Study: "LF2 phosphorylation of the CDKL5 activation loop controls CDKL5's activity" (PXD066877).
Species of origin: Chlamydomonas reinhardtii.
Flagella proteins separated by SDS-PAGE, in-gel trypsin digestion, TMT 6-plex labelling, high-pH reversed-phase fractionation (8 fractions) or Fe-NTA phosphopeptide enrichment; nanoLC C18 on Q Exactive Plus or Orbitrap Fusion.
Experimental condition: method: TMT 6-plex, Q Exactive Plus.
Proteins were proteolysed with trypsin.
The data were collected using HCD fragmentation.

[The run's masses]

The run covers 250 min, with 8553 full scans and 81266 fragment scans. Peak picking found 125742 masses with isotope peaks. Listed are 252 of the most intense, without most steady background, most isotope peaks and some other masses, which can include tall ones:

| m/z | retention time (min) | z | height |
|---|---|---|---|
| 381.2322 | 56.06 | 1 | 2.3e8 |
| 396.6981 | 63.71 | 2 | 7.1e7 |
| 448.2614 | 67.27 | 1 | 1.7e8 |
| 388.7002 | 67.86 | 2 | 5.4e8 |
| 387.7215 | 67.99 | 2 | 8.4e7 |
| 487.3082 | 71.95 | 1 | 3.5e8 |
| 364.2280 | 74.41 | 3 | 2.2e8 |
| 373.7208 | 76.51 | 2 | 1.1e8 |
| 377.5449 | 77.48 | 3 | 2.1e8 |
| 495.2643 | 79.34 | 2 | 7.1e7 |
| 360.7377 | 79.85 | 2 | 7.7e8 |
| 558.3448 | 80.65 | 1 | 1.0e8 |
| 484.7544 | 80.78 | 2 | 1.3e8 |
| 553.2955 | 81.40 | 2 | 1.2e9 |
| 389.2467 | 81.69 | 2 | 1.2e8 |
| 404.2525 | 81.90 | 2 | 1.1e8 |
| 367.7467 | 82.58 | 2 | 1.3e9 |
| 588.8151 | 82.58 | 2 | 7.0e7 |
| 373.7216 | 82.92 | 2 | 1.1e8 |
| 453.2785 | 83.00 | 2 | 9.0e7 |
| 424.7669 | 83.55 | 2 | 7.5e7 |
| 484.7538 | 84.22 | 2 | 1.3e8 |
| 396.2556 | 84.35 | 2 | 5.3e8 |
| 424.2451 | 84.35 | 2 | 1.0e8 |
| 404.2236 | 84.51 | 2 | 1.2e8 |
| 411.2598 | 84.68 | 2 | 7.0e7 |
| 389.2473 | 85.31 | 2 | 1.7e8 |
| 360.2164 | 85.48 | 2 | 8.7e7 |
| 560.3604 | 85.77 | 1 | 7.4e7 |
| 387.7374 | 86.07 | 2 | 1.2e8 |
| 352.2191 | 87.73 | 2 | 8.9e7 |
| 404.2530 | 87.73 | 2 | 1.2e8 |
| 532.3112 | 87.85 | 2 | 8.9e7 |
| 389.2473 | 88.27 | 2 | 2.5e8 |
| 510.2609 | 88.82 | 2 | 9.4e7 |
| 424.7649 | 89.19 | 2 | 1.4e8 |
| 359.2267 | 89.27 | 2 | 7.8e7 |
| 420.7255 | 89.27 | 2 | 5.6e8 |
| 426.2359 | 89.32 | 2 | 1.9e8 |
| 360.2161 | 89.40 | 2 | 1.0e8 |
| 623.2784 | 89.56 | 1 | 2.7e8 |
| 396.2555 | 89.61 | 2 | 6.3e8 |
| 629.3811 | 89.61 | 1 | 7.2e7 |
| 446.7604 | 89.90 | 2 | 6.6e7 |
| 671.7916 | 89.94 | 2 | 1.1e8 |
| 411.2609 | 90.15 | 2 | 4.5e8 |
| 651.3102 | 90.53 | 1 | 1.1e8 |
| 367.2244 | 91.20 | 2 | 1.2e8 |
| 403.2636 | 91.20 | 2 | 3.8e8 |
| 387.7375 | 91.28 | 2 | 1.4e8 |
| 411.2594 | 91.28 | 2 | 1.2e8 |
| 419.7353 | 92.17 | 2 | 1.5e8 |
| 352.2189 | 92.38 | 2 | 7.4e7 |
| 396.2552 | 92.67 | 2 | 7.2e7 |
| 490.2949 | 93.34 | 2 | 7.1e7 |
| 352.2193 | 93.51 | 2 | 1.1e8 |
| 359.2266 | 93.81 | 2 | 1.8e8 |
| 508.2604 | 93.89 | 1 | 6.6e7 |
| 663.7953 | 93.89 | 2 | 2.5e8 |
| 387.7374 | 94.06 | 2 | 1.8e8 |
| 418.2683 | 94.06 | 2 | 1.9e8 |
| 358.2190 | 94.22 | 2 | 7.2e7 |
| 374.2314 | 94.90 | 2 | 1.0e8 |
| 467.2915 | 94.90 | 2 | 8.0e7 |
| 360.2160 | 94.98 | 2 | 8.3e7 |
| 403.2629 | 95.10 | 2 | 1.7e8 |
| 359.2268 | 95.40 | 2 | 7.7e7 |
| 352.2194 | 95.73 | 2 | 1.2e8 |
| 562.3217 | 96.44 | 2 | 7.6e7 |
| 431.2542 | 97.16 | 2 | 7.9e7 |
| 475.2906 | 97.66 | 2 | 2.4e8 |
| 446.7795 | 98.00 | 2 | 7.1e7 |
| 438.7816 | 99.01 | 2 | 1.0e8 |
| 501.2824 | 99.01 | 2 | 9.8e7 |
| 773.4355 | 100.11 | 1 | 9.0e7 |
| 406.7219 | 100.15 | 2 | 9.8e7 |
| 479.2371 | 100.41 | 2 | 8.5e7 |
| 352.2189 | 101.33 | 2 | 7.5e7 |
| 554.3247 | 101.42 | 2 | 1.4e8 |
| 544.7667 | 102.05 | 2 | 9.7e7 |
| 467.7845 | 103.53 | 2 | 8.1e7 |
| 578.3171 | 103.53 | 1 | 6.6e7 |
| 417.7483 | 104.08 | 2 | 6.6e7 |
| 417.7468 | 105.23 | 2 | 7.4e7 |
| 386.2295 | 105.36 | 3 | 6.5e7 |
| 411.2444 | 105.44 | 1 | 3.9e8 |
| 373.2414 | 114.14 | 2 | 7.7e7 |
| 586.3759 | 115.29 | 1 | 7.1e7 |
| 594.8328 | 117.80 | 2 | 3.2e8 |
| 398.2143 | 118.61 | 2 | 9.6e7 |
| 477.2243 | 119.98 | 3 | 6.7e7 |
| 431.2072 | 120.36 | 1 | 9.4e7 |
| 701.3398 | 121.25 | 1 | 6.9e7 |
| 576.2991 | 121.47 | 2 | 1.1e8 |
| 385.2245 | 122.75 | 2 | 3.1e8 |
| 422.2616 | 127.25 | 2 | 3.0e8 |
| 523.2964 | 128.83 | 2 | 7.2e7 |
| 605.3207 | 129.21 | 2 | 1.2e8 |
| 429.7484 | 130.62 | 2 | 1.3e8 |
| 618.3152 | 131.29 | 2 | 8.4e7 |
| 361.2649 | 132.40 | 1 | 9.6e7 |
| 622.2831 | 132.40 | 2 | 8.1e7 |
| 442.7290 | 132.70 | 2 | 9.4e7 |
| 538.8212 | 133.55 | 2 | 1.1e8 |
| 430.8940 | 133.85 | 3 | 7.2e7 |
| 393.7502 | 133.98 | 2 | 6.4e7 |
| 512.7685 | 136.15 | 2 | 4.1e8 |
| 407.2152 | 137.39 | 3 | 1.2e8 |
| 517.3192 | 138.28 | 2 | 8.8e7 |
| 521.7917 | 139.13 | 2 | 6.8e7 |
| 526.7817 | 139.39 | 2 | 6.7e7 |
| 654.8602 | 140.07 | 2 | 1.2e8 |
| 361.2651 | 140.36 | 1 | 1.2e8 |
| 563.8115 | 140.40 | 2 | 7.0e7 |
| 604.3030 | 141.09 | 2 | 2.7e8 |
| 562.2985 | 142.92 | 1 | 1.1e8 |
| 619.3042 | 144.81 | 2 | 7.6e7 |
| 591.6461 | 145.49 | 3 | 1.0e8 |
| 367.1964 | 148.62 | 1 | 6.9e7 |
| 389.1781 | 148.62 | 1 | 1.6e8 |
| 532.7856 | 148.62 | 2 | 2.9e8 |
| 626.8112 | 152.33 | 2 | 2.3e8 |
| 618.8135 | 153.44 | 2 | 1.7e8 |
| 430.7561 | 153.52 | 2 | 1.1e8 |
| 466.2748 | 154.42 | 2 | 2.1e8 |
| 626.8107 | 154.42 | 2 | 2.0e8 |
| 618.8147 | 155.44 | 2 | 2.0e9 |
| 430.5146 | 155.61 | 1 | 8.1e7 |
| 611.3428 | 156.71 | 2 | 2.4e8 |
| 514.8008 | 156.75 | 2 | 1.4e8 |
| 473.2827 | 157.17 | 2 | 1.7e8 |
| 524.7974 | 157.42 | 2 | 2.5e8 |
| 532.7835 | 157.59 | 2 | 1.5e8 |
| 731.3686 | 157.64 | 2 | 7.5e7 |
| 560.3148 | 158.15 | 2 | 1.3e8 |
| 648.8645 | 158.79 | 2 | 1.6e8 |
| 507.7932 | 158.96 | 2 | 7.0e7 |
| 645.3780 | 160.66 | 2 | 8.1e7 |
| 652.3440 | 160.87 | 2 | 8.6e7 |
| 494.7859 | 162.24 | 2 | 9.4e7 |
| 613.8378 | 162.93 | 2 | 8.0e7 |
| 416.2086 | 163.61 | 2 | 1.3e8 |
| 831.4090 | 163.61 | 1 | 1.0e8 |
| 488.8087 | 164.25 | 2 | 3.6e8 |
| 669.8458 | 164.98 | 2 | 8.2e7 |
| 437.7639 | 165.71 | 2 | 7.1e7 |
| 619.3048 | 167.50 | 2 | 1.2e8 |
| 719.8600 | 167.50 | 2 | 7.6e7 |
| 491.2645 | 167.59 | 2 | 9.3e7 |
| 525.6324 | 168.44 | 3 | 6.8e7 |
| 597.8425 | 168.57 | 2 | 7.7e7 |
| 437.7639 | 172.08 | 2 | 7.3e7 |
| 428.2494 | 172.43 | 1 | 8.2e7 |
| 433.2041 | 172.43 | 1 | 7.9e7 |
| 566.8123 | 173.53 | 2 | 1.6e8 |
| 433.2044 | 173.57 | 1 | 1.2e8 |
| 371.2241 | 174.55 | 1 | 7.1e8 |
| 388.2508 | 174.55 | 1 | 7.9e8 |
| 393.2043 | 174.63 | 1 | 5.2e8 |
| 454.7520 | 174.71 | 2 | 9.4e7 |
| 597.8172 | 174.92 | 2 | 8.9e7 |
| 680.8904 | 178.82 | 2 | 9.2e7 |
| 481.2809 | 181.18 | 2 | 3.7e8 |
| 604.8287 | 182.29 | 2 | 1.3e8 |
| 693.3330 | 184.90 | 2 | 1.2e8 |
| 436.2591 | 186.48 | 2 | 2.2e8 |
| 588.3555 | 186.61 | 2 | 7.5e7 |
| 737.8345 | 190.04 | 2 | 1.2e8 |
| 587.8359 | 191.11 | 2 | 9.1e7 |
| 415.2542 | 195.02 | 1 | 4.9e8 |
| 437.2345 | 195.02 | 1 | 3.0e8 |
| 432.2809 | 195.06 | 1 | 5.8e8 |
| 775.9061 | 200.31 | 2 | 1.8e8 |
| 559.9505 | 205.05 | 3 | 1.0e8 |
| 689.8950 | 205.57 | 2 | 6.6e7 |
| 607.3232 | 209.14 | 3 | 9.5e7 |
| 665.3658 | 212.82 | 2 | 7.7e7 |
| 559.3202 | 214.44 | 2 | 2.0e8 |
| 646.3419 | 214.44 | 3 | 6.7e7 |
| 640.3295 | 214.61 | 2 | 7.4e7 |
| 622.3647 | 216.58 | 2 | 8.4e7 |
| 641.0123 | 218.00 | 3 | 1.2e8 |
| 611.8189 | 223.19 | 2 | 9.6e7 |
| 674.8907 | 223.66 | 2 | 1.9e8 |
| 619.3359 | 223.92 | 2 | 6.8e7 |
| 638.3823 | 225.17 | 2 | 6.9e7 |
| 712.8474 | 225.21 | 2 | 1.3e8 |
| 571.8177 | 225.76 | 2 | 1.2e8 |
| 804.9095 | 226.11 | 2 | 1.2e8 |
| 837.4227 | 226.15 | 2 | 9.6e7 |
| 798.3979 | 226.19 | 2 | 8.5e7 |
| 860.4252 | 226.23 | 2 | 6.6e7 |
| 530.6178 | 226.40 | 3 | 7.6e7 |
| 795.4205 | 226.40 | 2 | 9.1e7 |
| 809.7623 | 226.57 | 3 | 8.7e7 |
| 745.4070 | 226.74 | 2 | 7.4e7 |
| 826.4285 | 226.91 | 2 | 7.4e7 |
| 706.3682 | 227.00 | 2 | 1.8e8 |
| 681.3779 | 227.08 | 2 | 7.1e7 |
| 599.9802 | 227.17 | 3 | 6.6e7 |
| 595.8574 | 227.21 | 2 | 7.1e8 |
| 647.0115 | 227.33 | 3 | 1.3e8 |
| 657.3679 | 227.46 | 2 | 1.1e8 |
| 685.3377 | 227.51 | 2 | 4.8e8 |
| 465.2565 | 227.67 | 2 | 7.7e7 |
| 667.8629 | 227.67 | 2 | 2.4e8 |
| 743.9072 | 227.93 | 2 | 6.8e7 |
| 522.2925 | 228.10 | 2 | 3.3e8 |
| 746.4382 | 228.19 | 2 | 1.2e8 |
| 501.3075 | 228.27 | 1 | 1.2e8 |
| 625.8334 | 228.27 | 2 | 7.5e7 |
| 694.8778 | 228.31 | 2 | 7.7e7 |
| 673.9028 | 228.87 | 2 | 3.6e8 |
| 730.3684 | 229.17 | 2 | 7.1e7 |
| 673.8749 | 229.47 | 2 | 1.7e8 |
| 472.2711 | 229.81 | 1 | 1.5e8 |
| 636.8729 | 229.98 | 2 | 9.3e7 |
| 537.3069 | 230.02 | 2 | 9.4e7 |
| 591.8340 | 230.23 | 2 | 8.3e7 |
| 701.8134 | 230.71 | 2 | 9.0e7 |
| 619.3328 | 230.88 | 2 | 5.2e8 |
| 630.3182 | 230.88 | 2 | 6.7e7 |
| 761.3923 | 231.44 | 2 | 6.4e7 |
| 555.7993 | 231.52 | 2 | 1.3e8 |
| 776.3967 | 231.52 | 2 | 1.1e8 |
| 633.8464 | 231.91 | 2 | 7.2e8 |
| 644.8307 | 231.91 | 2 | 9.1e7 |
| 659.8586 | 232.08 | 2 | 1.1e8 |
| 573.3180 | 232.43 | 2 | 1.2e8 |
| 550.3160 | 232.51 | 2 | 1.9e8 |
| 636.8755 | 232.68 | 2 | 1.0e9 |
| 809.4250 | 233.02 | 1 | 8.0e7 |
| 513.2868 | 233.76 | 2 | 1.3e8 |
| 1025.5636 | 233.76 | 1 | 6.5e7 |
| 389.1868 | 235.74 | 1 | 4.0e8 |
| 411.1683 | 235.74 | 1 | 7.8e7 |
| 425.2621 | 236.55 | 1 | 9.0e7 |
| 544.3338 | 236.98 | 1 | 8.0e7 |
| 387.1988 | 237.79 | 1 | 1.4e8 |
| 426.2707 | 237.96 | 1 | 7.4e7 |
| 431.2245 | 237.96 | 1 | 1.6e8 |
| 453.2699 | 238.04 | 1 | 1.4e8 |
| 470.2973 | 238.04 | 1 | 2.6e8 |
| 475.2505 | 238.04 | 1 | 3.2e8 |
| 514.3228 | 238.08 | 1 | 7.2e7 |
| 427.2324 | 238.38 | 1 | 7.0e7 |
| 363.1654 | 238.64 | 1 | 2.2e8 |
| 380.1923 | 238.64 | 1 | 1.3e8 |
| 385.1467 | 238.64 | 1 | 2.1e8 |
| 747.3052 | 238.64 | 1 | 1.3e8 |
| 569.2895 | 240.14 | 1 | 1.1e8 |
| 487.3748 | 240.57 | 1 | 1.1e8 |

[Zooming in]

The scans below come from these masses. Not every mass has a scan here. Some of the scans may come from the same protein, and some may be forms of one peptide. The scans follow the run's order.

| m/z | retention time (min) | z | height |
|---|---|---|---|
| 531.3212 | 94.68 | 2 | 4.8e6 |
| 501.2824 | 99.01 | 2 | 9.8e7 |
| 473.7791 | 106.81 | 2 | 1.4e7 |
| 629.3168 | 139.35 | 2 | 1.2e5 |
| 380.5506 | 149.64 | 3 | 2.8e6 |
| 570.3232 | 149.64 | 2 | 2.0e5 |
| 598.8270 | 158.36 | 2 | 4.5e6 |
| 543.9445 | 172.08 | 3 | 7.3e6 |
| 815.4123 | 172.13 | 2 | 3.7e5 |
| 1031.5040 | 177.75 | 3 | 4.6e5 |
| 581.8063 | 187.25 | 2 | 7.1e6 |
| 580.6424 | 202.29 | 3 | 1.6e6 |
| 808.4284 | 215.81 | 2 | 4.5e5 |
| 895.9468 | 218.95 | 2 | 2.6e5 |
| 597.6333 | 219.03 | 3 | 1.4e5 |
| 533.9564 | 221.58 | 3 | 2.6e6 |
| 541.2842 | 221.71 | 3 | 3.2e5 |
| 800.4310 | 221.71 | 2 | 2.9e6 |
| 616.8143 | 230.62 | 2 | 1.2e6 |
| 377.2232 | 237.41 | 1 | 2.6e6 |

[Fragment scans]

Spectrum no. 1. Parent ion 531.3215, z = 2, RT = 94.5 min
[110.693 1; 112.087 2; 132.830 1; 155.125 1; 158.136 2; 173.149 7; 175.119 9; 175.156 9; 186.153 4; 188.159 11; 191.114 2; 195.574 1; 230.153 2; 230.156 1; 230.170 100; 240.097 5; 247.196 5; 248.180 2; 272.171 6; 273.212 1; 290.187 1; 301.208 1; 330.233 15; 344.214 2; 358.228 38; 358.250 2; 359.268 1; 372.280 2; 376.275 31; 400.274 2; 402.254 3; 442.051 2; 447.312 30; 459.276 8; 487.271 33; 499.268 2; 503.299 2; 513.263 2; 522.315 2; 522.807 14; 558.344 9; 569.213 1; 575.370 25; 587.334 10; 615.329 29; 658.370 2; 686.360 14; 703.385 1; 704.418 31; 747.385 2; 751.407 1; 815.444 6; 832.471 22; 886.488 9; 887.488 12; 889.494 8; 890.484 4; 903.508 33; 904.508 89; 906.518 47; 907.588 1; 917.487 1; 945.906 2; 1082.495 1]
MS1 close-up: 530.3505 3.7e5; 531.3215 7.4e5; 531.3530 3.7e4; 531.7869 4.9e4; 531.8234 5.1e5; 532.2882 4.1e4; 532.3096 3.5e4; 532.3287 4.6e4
Top candidate: unidentified

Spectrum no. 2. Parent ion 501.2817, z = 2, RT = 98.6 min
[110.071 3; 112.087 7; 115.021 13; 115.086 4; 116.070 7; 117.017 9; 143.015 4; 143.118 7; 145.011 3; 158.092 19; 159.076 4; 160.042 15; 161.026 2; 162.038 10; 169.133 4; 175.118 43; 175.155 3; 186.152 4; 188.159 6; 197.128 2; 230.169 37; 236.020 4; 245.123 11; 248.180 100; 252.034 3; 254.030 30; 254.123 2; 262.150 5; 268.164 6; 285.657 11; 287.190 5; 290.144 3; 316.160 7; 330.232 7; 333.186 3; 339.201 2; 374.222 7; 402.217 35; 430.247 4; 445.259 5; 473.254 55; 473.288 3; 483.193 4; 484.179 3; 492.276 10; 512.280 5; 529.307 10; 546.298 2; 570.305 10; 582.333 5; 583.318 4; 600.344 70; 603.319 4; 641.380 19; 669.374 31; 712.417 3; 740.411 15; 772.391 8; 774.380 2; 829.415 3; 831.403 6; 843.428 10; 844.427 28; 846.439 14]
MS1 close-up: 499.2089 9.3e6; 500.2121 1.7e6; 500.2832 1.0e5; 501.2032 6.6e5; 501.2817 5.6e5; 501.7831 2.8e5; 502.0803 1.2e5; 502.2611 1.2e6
Top candidate: (tmt)-GDAPVASR, probability 99%
Annotated peaks:
- imm. R-NH3, 112.087
- y1-NH3, 158.092
- int AS, 159.076
- int PV-CO, 169.133
- y1, 175.118
- int PV, 197.128
- intact tag, 230.169
- y2-NH3, 245.123
- y2, 262.150
- int APV, 268.164
- b1, 287.190
- y3-NH3, 316.160
- y3, 333.186
- int APVA, 339.201
- a2, 374.222
- b2, 402.217
- a3, 445.259
- b3, 473.254
- precursor-H2O++, 492.276
- y5-NH3, 512.280
- y5, 529.307
- b4, 570.305
- y6-H2O, 582.333
- y6-NH3, 583.318
- y6, 600.344
- a5, 641.380
- b5, 669.374
- a6, 712.417
- b6, 740.411

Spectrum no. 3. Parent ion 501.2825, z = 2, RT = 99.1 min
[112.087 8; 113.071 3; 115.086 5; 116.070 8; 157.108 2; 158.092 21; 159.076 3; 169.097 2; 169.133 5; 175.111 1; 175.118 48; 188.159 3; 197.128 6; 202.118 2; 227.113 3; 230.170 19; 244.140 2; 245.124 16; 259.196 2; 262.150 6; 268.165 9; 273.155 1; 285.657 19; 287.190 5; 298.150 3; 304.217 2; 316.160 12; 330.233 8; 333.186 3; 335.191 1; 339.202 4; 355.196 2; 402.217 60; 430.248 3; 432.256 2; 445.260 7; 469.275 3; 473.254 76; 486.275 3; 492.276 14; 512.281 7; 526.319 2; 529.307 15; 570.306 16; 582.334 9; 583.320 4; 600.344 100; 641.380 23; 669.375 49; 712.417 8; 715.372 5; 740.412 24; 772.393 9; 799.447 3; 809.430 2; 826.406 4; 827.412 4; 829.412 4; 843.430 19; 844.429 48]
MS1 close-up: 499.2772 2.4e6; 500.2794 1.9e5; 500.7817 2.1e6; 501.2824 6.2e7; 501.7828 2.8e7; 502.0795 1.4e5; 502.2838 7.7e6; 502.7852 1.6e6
Same precursor as scan 2. The peaks in common include scan 2's b4, b5, b6, y1, y2, y3, y5 and y6.
Top candidate: (tmt)-GDAPVASR, probability 99%
Annotated peaks:
- imm. R-NH3, 112.087
- y1-H2O, 157.108
- y1-NH3, 158.092
- int AS, 159.076
- int AP, 169.097
- int PV-CO, 169.133
- y1, 175.118
- int PV, 197.128
- intact tag, 230.170
- y2-H2O, 244.140
- y2-NH3, 245.124
- a1, 259.196
- y2, 262.150
- int APV, 268.165
- b1, 287.190
- y3-NH3, 316.160
- y3, 333.186
- int APVA, 339.202
- int PVAS, 355.196
- b2, 402.217
- y4, 432.256
- a3, 445.260
- b3, 473.254
- precursor-H2O++, 492.276
- y5-NH3, 512.281
- y5, 529.307
- b4, 570.306
- y6-H2O, 582.334
- y6-NH3, 583.320
- y6, 600.344
- a5, 641.380
- b5, 669.375
- a6, 712.417
- y7, 715.372
- b6, 740.412
- b7-H2O, 809.430

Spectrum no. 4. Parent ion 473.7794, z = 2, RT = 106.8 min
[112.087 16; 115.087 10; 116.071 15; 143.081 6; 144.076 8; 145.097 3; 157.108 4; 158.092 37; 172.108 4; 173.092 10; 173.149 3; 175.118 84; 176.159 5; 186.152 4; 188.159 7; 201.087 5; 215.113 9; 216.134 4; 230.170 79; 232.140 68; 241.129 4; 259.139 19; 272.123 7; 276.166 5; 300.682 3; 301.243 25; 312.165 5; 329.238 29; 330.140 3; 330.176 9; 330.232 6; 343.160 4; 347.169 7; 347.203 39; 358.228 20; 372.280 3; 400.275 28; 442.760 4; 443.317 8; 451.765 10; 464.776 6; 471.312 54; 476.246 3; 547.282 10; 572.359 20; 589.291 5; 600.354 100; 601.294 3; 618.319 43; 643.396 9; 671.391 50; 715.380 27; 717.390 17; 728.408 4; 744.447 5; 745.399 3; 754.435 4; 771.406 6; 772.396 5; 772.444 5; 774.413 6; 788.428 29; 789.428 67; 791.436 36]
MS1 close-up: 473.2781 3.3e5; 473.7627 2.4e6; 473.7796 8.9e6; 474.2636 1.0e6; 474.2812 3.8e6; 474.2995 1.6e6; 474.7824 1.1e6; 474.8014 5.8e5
Top candidate: (tmt)-VAAEATR, probability 95%
Annotated peaks:
- imm. R-NH3, 112.087
- int AA-CO, 115.087
- int AA, 143.081
- int AT-CO, 145.097
- y1-H2O, 157.108
- y1-NH3, 158.092
- int AT, 173.092
- y1, 175.118
- int AE, 201.087
- intact tag, 230.170
- y2-NH3, 259.139
- int AAE, 272.123
- y2, 276.166
- a1, 301.243
- b1, 329.238
- y3-NH3, 330.176
- int AAEA, 343.160
- y3, 347.203
- a2, 372.280
- b2, 400.275
- a3, 443.317
- precursor-H2O++, 464.776
- b3, 471.312
- y4, 476.246
- y5, 547.282
- a4, 572.359
- b4, 600.354
- y6-NH3, 601.294
- y6, 618.319
- a5, 643.396
- b5, 671.391
- a6, 744.447
- b6-H2O, 754.435
- b6, 772.444

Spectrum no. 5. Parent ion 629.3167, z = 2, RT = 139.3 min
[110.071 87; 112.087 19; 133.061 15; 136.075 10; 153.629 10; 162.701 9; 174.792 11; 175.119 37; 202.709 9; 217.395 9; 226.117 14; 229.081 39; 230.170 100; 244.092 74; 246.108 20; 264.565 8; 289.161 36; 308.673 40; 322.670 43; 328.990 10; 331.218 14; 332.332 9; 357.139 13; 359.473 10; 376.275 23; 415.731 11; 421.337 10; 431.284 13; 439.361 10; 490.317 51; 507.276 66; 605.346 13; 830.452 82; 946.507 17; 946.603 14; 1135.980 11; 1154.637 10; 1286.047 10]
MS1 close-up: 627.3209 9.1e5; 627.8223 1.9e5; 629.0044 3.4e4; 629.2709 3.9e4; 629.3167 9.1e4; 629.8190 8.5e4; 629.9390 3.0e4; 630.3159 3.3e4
Top candidate: (ac)-ADQAPQDNK(tmt), probability 90%
Annotated peaks:
- b2, 229.081
- intact tag, 230.170
- b3, 357.139
- y1, 376.275
- y5++, 415.731
- y2, 490.317
- y3, 605.346
- y5, 830.452

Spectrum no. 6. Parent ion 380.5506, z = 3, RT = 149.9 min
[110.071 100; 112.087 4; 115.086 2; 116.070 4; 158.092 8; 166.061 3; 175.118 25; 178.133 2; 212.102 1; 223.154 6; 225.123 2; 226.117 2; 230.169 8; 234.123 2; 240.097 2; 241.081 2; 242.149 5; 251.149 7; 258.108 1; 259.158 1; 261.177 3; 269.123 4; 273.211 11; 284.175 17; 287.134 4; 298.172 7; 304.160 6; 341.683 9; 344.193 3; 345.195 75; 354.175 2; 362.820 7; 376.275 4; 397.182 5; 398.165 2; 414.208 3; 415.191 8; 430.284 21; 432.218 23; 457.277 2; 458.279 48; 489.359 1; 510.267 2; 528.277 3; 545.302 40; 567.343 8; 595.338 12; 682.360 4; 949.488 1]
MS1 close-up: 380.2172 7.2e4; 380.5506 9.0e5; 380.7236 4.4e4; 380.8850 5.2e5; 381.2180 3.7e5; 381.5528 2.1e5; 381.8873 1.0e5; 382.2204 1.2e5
Top candidate: (tmt)-DLHLQER, probability 90%
Annotated peaks:
- imm. H, 110.071
- imm. R-NH3, 112.087
- y1-NH3, 158.092
- y1, 175.118
- int LH-CO, 223.154
- intact tag, 230.169
- int QE-H2O, 240.097
- int LQ, 242.149
- int LH, 251.149
- int QE, 258.108
- y2-NH3, 287.134
- b3++, 298.172
- y2, 304.160
- y5++, 341.683
- b1, 345.195
- y3-H2O, 414.208
- y3-NH3, 415.191
- a2, 430.284
- y3, 432.218
- b2, 458.279
- y4-NH3, 528.277
- y4, 545.302
- a3, 567.343
- b3, 595.338
- y5, 682.360

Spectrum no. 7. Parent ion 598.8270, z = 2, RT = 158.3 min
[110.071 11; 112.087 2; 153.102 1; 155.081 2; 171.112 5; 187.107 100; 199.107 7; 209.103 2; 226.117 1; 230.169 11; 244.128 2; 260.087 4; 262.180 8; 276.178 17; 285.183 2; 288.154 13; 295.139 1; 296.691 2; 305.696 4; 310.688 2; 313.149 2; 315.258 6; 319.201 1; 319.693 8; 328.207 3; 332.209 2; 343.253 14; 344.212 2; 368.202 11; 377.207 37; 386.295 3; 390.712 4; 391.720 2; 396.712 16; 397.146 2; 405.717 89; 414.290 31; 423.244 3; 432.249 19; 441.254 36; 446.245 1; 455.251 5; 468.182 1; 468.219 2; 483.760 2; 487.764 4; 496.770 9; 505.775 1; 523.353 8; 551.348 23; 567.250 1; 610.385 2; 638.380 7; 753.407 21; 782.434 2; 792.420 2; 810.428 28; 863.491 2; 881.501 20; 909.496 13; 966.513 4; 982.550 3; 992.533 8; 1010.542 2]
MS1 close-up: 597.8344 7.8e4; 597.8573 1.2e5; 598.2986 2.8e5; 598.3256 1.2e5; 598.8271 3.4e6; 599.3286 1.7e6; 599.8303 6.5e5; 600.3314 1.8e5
Top candidate: (tmt)-IAHSDGVTPA, probability 99%
Annotated peaks:
- imm. H, 110.071
- int TP-CO, 171.112
- y2, 187.107
- int TP, 199.107
- int AH, 209.103
- intact tag, 230.169
- int SDG, 260.087
- y3, 288.154
- a1, 315.258
- b1, 343.253
- b5-H2O++, 368.202
- b5++, 377.207
- a2, 386.295
- b6-H2O++, 396.712
- int HSDG, 397.146
- b6++, 405.717
- b2, 414.290
- b7-H2O++, 446.245
- b7++, 455.251
- b8-H2O++, 496.770
- b8++, 505.775
- a3, 523.353
- b3, 551.348
- a4, 610.385
- b4, 638.380
- b5, 753.407
- a6, 782.434
- b6-H2O, 792.420
- b6, 810.428
- a7, 881.501
- b7, 909.496
- a8, 982.550
- b8-H2O, 992.533
- b8, 1010.542

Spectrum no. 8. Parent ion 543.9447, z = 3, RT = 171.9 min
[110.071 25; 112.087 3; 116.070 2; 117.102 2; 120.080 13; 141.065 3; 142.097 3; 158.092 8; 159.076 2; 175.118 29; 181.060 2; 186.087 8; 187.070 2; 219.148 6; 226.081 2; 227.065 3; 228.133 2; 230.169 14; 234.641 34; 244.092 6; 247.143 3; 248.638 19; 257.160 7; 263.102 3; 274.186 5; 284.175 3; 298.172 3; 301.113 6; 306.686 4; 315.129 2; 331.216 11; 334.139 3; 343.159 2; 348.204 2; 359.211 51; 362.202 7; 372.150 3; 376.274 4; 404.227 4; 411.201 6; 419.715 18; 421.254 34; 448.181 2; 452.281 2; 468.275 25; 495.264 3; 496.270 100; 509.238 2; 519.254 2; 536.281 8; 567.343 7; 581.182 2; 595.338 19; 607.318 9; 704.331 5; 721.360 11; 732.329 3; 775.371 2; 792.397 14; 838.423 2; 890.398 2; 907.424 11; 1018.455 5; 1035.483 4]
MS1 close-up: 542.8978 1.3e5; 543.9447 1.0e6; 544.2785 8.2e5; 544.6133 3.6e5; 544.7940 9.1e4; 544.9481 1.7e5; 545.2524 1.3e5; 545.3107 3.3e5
Top candidate: (tmt)-EHVQDANADFVR, probability 99%
Annotated peaks:
- imm. H, 110.071
- imm. R-NH3, 112.087
- imm. F, 120.080
- y1-NH3, 158.092
- int DA-CO, 159.076
- y1, 175.118
- int AN, 186.087
- int DA, 187.070
- int FV-CO, 219.148
- int VQ, 228.133
- intact tag, 230.169
- int QD, 244.092
- int FV, 247.143
- b2++, 248.638
- y2-NH3, 257.160
- int DF, 263.102
- y2, 274.186
- b3++, 298.172
- int DAN, 301.113
- int QDA, 315.129
- a1, 331.216
- int ADF, 334.139
- int VQD, 343.159
- b1, 359.211
- b4++, 362.202
- int DANA, 372.150
- y3-NH3, 404.227
- b5-NH3++, 411.201
- b5++, 419.715
- y3, 421.254
- int NADF, 448.181
- a2, 468.275
- b2, 496.270
- y9-H2O++, 509.238
- y4-NH3, 519.254
- y4, 536.281
- a3, 567.343
- b3, 595.338
- y5, 607.318
- y6-NH3, 704.331
- y6, 721.360
- y7-NH3, 775.371
- y7, 792.397
- b5, 838.423
- y8-NH3, 890.398
- y8, 907.424
- y9-NH3, 1018.455
- y9, 1035.483

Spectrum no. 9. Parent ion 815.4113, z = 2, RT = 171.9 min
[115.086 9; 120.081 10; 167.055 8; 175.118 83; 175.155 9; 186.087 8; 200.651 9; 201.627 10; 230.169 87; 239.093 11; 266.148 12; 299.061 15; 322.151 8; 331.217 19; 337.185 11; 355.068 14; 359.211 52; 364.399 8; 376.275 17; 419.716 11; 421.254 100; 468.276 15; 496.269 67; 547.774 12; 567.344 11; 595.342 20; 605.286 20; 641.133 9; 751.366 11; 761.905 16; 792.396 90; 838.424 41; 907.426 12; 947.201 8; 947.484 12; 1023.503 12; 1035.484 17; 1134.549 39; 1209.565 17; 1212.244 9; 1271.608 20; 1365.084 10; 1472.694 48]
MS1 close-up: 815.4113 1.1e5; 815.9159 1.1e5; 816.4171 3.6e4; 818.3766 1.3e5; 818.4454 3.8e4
Same neutral mass as scan 8, in a different charge state and at about the same time. The peaks in common include that scan's b2, b3, b5, y1, y3, y7, y8 and y9.
Top candidate: (tmt)-EHVQDANADFVR, probability 99%
Annotated peaks:
- imm. F, 120.081
- y1, 175.118
- int AN, 186.087
- intact tag, 230.169
- a1, 331.217
- b1, 359.211
- y3, 421.254
- a2, 468.276
- b2, 496.269
- b8++, 547.774
- a3, 567.344
- b3, 595.342
- b9++, 605.286
- y7, 792.396
- b5, 838.424
- y8, 907.426
- b7, 1023.503
- y9, 1035.484
- y10, 1134.549
- b9, 1209.565
- y11, 1271.608

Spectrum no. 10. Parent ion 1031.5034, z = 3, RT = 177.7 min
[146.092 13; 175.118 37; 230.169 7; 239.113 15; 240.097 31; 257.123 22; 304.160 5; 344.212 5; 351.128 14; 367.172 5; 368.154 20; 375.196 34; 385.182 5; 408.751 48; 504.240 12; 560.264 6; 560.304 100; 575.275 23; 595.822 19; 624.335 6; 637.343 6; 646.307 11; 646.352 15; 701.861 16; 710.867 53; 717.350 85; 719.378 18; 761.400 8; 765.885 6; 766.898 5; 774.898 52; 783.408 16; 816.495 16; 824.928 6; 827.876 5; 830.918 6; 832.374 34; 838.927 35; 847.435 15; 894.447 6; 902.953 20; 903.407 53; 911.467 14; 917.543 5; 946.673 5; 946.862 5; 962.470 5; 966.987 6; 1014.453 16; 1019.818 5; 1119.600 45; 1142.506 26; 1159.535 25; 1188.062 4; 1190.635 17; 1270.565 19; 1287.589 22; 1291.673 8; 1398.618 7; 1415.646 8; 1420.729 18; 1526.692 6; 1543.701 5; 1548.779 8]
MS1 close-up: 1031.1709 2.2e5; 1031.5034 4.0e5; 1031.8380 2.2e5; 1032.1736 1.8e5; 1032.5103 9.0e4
Top candidate: (tmt)-NK(tmt)DTSDATEQQQQQQADAAAEAER selected as M+1, probability 99%
Annotated peaks:
- y1, 175.118
- intact tag, 230.169
- int QQ, 257.123
- y2, 304.160
- b1, 344.212
- y3, 375.196
- int QQQ, 385.182
- b3++, 408.751
- y4, 504.240
- b6++, 560.304
- y5, 575.275
- b7++, 595.822
- b8-H2O++, 637.343
- y6, 646.307
- b8++, 646.352
- b9-H2O++, 701.861
- b9++, 710.867
- y7, 717.350
- b10-H2O++, 765.885
- b10++, 774.898
- b3, 816.495
- y15-NH3++, 827.876
- y8, 832.374
- b11++, 838.927
- b12-NH3++, 894.447
- b12++, 902.953
- y9, 903.407
- b4, 917.543
- b13++, 966.987
- y10-NH3, 1014.453
- b6, 1119.600
- y11-NH3, 1142.506
- y11, 1159.535
- b17++, 1188.062
- b7, 1190.635
- y12-NH3, 1270.565
- y12, 1287.589
- b8, 1291.673
- y13-NH3, 1398.618
- y13, 1415.646
- b9, 1420.729
- y14-NH3, 1526.692
- y14, 1543.701
- b10, 1548.779

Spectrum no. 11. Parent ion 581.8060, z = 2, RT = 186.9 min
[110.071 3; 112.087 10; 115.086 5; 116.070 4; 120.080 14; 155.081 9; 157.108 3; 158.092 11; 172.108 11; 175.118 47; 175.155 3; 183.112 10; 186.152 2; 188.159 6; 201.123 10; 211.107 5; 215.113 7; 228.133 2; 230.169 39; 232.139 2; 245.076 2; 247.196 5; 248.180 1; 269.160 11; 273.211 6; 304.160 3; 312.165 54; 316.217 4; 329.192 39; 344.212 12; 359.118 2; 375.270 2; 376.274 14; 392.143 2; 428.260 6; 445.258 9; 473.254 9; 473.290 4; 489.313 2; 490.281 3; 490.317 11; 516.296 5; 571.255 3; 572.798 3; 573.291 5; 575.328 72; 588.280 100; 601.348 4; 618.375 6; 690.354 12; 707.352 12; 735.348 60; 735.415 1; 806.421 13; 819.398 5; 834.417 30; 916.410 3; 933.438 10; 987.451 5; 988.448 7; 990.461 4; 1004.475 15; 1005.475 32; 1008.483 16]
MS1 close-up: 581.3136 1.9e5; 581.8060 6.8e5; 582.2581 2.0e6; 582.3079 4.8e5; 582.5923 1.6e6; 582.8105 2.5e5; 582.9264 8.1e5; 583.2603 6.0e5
Top candidate: (tmt)-NEDFVPGR, probability 99%
Annotated peaks:
- imm. R-NH3, 112.087
- imm. F, 120.080
- int PG, 155.081
- y1-H2O, 157.108
- y1-NH3, 158.092
- y1, 175.118
- y2-NH3, 215.113
- intact tag, 230.169
- y2, 232.139
- int ED, 245.076
- y3-NH3, 312.165
- a1, 316.217
- y3, 329.192
- b1, 344.212
- int EDF, 392.143
- y4, 428.260
- a2, 445.258
- b2, 473.254
- b3-NH3, 571.255
- precursor-H2O++, 572.798
- precursor-NH3++, 573.291
- y5, 575.328
- b3, 588.280
- y6, 690.354
- a4, 707.352
- b4, 735.348
- a5, 806.421
- y7, 819.398
- b5, 834.417

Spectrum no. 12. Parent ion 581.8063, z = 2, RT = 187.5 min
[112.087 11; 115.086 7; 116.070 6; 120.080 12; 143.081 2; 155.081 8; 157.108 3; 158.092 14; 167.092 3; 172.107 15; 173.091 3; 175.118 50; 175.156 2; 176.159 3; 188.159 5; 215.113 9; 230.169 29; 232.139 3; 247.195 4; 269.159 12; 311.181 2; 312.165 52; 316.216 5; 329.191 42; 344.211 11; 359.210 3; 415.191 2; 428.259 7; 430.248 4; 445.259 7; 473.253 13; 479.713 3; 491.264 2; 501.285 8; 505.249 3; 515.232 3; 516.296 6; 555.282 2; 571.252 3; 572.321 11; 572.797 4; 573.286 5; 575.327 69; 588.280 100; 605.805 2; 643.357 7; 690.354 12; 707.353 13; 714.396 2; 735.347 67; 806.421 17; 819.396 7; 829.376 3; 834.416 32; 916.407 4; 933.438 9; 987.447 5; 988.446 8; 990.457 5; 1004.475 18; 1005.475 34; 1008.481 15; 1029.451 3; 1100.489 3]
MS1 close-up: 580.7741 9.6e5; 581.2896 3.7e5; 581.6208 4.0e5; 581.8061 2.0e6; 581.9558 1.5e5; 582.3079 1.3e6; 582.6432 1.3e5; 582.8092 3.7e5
The same precursor as scan 11. Recurring here: that scan's b5, y1, y2, y3, y4, y5, y6 and y7.
Top candidate: (tmt)-NEDFVPGR, probability 99%
Annotated peaks:
- imm. R-NH3, 112.087
- imm. F, 120.080
- int PG, 155.081
- y1-H2O, 157.108
- y1-NH3, 158.092
- y1, 175.118
- y2-NH3, 215.113
- intact tag, 230.169
- y2, 232.139
- y3-H2O, 311.181
- y3-NH3, 312.165
- a1, 316.216
- y3, 329.191
- b1, 344.211
- y4, 428.259
- a2, 445.259
- b2, 473.253
- b3-NH3, 571.252
- precursor-H2O++, 572.797
- precursor-NH3++, 573.286
- y5, 575.327
- b3, 588.280
- y6, 690.354
- a4, 707.353
- b4, 735.347
- a5, 806.421
- y7, 819.396
- b5, 834.416

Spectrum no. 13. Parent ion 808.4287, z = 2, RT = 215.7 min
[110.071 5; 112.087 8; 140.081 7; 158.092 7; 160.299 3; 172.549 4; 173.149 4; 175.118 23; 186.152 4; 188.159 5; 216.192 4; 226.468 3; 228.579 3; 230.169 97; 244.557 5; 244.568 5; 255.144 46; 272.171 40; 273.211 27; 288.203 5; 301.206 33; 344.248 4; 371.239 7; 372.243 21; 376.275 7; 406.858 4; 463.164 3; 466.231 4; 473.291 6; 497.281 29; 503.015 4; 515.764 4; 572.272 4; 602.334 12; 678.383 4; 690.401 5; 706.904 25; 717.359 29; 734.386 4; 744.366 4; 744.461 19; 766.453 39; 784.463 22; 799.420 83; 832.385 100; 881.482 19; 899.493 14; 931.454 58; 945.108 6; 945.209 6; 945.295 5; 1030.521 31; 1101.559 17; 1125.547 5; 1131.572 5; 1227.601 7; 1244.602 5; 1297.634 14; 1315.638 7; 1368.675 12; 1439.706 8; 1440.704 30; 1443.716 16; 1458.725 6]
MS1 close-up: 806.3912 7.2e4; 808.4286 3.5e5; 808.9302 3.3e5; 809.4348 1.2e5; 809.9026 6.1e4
Top candidate: not identified

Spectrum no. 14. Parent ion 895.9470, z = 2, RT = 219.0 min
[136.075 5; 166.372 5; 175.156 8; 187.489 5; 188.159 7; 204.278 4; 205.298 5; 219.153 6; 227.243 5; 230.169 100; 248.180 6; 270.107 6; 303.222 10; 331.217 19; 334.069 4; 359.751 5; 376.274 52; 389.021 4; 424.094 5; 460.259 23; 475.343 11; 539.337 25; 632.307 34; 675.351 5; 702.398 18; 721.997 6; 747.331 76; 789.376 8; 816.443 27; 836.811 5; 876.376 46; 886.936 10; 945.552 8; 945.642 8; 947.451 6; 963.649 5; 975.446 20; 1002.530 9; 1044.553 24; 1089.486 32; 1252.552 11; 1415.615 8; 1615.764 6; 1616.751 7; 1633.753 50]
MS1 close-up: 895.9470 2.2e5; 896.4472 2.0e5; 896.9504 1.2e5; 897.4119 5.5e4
Top candidate: (tmt)-TEGDDEVNYYK(tmt), probability 99%
Annotated peaks:
- imm. Y, 136.075
- intact tag, 230.169
- a1, 303.222
- b1, 331.217
- y1, 376.274
- b2, 460.259
- y2, 539.337
- b4, 632.307
- y3, 702.398
- b5, 747.331
- y4, 816.443
- b6, 876.376
- precursor-H2O++, 886.936
- a7, 947.451
- b7, 975.446
- y6, 1044.553
- b8, 1089.486
- b9, 1252.552
- b10, 1415.615

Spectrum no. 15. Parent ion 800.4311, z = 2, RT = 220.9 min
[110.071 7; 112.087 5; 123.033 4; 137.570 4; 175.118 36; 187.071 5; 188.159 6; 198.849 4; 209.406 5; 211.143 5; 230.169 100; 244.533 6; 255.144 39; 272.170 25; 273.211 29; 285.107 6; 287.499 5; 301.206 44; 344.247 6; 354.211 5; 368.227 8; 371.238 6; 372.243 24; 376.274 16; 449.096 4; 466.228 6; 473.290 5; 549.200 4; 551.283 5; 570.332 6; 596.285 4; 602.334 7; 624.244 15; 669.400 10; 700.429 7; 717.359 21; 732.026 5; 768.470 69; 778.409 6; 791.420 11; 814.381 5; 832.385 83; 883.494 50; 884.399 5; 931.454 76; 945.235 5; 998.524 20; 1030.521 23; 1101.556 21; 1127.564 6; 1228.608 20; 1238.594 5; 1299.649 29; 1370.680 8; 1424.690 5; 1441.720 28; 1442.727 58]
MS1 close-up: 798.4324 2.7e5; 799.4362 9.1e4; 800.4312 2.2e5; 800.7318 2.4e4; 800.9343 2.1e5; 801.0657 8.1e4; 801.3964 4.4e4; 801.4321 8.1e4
Top candidate: (tmt)-AATEDDVVAQVPR, probability 99%
Annotated peaks:
- imm. R-NH3, 112.087
- y1, 175.118
- intact tag, 230.169
- y2-NH3, 255.144
- y2, 272.170
- a1, 273.211
- b1, 301.206
- a2, 344.247
- y3-NH3, 354.211
- y3, 371.238
- b2, 372.243
- b3, 473.290
- y5, 570.332
- b4, 602.334
- y6, 669.400
- b5, 717.359
- y7, 768.470
- precursor-H2O++, 791.420
- b6-H2O, 814.381
- b6, 832.385
- y8, 883.494
- b7, 931.454
- y9, 998.524
- b8, 1030.521
- b9, 1101.556
- y10, 1127.564
- y11, 1228.608
- y12, 1299.649

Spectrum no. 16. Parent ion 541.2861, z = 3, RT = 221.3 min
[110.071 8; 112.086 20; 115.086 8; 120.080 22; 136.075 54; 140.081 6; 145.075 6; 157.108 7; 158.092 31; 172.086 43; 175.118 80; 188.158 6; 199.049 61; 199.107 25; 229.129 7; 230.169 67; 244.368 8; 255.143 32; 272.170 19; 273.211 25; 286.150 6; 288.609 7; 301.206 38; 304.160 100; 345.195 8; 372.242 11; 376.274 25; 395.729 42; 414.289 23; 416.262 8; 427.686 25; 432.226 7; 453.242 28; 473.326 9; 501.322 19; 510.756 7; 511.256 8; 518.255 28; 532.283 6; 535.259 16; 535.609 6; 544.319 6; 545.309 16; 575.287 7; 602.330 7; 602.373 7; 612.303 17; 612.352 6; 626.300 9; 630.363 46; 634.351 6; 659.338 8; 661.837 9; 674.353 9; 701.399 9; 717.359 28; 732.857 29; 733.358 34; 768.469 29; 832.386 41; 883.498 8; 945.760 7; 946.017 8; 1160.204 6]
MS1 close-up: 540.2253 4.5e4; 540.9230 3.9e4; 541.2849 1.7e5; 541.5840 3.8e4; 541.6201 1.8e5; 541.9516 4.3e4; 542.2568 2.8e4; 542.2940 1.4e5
Compared with scan 15, the neutral mass is about 21.99 Da heavier. Recurring here: that scan's b1, b2, b4, b5, y1, y2 and y7.
Top candidate: (tmt)-AATEDDVVAQVPR with a sodium ion in place of a proton (+21.982 Da) (unlocalised), probability 90%
Annotated peaks:
- imm. R-NH3, 112.086
- y1-H2O, 157.108
- y1-NH3, 158.092
- y1, 175.118
- intact tag, 230.169
- y2-NH3, 255.143
- y2, 272.170
- a1, 273.211
- b1, 301.206
- b2, 372.242
- y8++, 453.242
- y9++, 510.756
- y9++ iso1, 511.256
- precursor-NH3+++, 535.609
- b4, 602.330
- b5, 717.359
- y7, 768.469

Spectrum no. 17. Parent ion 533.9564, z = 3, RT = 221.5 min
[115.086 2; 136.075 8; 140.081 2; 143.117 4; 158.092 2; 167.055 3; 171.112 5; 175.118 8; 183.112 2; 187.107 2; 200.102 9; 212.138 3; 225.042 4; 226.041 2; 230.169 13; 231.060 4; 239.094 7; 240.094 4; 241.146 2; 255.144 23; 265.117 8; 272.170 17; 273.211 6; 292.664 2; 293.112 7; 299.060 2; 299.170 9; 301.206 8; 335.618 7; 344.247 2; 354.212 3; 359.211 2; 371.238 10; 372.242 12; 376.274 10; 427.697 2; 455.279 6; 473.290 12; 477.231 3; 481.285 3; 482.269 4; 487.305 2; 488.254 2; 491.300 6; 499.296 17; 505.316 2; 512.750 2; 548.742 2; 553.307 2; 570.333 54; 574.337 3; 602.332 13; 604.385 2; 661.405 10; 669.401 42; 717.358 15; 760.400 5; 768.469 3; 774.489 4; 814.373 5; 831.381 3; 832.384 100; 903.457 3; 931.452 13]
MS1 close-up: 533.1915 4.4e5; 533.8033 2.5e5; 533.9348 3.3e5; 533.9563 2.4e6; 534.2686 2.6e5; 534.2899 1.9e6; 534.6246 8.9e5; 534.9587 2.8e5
The same neutral mass as scan 15, at another charge. The peaks in common include that scan's b6, b7, y1, y2, y3, y5, y6 and y7.
Top candidate: (tmt)-AATEDDVVAQVPR, probability 99%
Annotated peaks:
- int VA-CO, 143.117
- y1-NH3, 158.092
- int VA, 171.112
- y1, 175.118
- int AQ, 200.102
- intact tag, 230.169
- int DD, 231.060
- y2-NH3, 255.144
- y2, 272.170
- a1, 273.211
- int VAQ, 299.170
- b1, 301.206
- a2, 344.247
- y3-NH3, 354.212
- y3, 371.238
- b2, 372.242
- b3-H2O, 455.279
- b3, 473.290
- y4-H2O, 481.285
- y4-NH3, 482.269
- y4, 499.296
- y5-NH3, 553.307
- y5, 570.333
- a4, 574.337
- b4, 602.332
- y6, 669.401
- b5, 717.358
- y7, 768.469
- b6-H2O, 814.373
- b6, 832.384
- a7, 903.457
- b7, 931.452

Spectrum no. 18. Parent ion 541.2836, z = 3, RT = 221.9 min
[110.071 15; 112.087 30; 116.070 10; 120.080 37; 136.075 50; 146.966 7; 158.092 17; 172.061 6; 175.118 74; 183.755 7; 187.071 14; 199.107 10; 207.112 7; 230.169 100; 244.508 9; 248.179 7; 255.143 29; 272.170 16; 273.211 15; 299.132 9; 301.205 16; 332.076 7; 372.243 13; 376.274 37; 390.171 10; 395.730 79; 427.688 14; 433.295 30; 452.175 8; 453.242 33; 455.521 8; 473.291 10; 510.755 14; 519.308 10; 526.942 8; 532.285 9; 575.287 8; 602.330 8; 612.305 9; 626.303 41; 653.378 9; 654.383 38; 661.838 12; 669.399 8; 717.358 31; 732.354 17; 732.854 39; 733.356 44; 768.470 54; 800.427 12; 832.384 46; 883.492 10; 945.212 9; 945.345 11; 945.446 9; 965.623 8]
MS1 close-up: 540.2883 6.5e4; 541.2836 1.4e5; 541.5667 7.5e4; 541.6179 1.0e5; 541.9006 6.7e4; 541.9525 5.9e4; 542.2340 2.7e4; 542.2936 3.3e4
The same precursor as scan 16. Shared peaks include that scan's b2, b4, b5, y1, y2, y7, y8++ and y9++.
Top candidate: (tmt)-AATEDDVVAQVPR and a sodium ion in place of a proton (+21.982 Da), position not fixed by the fragments, probability 90%
Annotated peaks:
- imm. R-NH3, 112.087
- y1-NH3, 158.092
- y1, 175.118
- intact tag, 230.169
- y2-NH3, 255.143
- y2, 272.170
- a1, 273.211
- b1, 301.205
- b2, 372.243
- y8++, 453.242
- b3, 473.291
- y9++, 510.755
- b4, 602.330
- y6, 669.399
- b5, 717.358
- y7, 768.470

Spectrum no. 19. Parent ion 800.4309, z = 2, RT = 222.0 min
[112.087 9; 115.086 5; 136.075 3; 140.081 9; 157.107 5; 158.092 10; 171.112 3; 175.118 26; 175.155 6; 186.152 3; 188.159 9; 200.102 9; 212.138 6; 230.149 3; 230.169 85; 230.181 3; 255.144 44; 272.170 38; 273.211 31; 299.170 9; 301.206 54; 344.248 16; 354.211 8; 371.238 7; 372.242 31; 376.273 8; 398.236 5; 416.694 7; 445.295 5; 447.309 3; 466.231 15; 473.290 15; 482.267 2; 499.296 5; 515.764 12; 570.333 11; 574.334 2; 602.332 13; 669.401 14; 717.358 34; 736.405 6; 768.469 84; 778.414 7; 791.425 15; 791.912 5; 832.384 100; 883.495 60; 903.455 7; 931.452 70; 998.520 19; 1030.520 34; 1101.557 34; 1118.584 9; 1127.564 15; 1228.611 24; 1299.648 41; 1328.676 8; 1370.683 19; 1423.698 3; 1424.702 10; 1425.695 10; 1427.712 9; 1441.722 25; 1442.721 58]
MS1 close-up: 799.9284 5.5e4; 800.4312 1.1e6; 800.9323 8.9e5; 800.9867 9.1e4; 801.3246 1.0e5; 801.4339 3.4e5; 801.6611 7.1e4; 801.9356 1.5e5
The same neutral mass as scan 17, at another charge and at about the same time. The peaks in common include scan 17's b7, y1, y2, y3, y4, y5, y6 and y7.
Top candidate: (tmt)-AATEDDVVAQVPR, probability 99%
Annotated peaks:
- imm. R-NH3, 112.087
- y1-H2O, 157.107
- y1-NH3, 158.092
- int VA, 171.112
- y1, 175.118
- int AQ, 200.102
- intact tag, 230.169
- y2-NH3, 255.144
- y2, 272.170
- a1, 273.211
- int VAQ, 299.170
- b1, 301.206
- a2, 344.248
- y3-NH3, 354.211
- y3, 371.238
- b2, 372.242
- int VVAQ, 398.236
- a3, 445.295
- b3, 473.290
- y4-NH3, 482.267
- y4, 499.296
- y5, 570.333
- a4, 574.334
- b4, 602.332
- y6, 669.401
- b5, 717.358
- y7, 768.469
- precursor-H2O++, 791.425
- precursor-NH3++, 791.912
- b6, 832.384
- y8, 883.495
- a7, 903.455
- b7, 931.452
- y9, 998.520
- b8, 1030.520
- b9, 1101.557
- y10, 1127.564
- y11, 1228.611
- y12, 1299.648
- b11, 1328.676

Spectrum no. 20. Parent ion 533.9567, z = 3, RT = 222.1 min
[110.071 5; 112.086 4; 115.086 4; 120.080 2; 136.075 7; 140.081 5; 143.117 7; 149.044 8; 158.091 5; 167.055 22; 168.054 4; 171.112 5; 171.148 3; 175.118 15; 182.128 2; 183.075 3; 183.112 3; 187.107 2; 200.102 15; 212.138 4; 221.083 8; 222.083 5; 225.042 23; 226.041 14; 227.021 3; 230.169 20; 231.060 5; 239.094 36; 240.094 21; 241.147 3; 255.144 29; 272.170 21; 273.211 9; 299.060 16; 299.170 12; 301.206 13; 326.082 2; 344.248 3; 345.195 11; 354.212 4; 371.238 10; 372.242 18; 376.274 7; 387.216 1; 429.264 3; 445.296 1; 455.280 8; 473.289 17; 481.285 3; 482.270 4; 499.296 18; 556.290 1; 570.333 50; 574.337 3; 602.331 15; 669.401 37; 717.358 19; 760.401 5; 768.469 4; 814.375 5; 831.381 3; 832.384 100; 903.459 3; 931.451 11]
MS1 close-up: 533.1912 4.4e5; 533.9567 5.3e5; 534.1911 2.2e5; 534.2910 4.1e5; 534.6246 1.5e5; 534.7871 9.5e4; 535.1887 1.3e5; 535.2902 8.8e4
The same neutral mass as scan 15, in a different charge state. The peaks in common include that scan's b6, b7, y1, y2, y3, y5, y6 and y7.
Top candidate: (tmt)-AATEDDVVAQVPR, probability 99%
Annotated peaks:
- imm. R-NH3, 112.086
- int VA-CO, 143.117
- y1-NH3, 158.091
- int VA, 171.112
- y1, 175.118
- int AQ, 200.102
- intact tag, 230.169
- int DD, 231.060
- y2-NH3, 255.144
- y2, 272.170
- a1, 273.211
- int VAQ, 299.170
- b1, 301.206
- a2, 344.248
- y3-NH3, 354.212
- y3, 371.238
- b2, 372.242
- a3, 445.296
- b3-H2O, 455.280
- b3, 473.289
- y4-H2O, 481.285
- y4-NH3, 482.270
- y4, 499.296
- y5, 570.333
- a4, 574.337
- b4, 602.331
- y6, 669.401
- b5, 717.358
- y7, 768.469
- b6-H2O, 814.375
- b6, 832.384
- a7, 903.459
- b7, 931.451

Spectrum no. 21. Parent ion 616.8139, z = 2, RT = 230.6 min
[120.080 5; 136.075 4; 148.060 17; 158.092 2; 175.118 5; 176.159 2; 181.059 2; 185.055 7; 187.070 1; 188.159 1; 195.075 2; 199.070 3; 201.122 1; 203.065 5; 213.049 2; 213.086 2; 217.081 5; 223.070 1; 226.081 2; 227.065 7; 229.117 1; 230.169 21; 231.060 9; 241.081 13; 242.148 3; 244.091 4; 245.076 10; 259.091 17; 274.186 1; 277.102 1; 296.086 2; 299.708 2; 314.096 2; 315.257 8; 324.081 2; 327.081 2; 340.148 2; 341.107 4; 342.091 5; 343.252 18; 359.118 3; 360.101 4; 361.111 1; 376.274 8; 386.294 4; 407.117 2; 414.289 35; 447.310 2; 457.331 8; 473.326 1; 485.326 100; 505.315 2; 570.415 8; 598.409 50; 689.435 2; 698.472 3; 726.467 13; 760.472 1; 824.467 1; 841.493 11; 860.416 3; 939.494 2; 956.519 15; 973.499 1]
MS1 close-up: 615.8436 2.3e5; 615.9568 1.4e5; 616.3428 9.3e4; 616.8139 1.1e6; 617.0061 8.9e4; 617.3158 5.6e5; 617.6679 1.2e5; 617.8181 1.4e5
Top candidate: (tmt)-LAALQDDEE, probability 99%
Annotated peaks:
- y1, 148.060
- int DD-CO, 203.065
- int DE-CO, 217.081
- int DE-H2O, 227.065
- intact tag, 230.169
- int DD, 231.060
- int LQ, 242.148
- int QD, 244.091
- int DE, 245.076
- y2-H2O, 259.091
- y2, 277.102
- a1, 315.257
- int DDE-H2O, 342.091
- b1, 343.252
- int QDD, 359.118
- int DDE, 360.101
- a2, 386.294
- b2, 414.289
- a3, 457.331
- b3, 485.326
- a4, 570.415
- b4, 598.409
- a5, 698.472
- b5, 726.467
- b6-NH3, 824.467
- b6, 841.493
- b7-NH3, 939.494
- b7, 956.519

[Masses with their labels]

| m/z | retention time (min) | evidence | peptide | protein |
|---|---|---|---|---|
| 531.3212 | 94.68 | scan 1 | not assigned | - |
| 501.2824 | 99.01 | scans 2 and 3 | (tmt)-GDAPVASR | Uncharacterized protein (A0A2K3CXG4) |
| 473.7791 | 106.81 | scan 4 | (tmt)-VAAEATR | Uncharacterized protein (A0A2K3DVV8) |
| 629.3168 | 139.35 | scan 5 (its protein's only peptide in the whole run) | (ac)-ADQAPQDNK(tmt) | Negatively light-regulated protein (A8IMV0) (rests on one peptide) |
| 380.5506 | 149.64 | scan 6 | (tmt)-DLHLQER | - |
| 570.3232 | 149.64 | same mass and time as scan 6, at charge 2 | (tmt)-DLHLQER | - |
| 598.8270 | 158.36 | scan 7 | (tmt)-IAHSDGVTPA | Uncharacterized protein (A0A2K3CXG4) |
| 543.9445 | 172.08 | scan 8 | (tmt)-EHVQDANADFVR | Uncharacterized protein (A0A2K3DVV8) |
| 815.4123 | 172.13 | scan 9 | (tmt)-EHVQDANADFVR | Uncharacterized protein (A0A2K3DVV8) |
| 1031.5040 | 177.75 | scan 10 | (tmt)-NK(tmt)DTSDATEQQQQQQADAAAEAER selected as M+1 | Uncharacterized protein (A0A2K3DVV8) |
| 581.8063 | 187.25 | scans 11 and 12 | (tmt)-NEDFVPGR | Uncharacterized protein (A0A2K3DVV8) |
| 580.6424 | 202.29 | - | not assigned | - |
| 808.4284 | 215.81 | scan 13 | not assigned | - |
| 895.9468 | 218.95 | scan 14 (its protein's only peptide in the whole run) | (tmt)-TEGDDEVNYYK(tmt) | Lupus La protein (A0A2K3CQH8) (rests on one peptide) |
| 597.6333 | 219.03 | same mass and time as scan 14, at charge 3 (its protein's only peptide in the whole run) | (tmt)-TEGDDEVNYYK(tmt) | Lupus La protein (A0A2K3CQH8) (rests on one peptide) |
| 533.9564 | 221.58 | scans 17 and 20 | (tmt)-AATEDDVVAQVPR | Uncharacterized protein (A0A2K3DVV8) |
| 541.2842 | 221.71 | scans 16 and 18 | (tmt)-AATEDDVVAQVPR plus a sodium ion in place of a proton (+21.982 Da), site not determined | Uncharacterized protein (A0A2K3DVV8) |
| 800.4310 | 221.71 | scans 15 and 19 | (tmt)-AATEDDVVAQVPR | Uncharacterized protein (A0A2K3DVV8) |
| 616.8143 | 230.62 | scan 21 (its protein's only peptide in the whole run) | (tmt)-LAALQDDEE | Large ribosomal subunit protein uL18 C-terminal eukaryotes domain-containing protein (A8HP55) (rests on one peptide) |
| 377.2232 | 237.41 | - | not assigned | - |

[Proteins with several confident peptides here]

- Scans 2, 3 and 7: 2 peptides of Uncharacterized protein (CHLRE_14g613600v5, A0A2K3CXG4). These scans cover residues 73-80 and 139-148 of its 148 residues.
- Scans 4, 8, 9, 10, 11, 12, 15, 16, 17, 18, 19 and 20: 5 peptides of Uncharacterized protein (CHLRE_03g153700v5, A0A2K3DVV8). These scans cover residues 112-123, 176-188, 292-298, 318-325 and 499-522 of its 556 residues.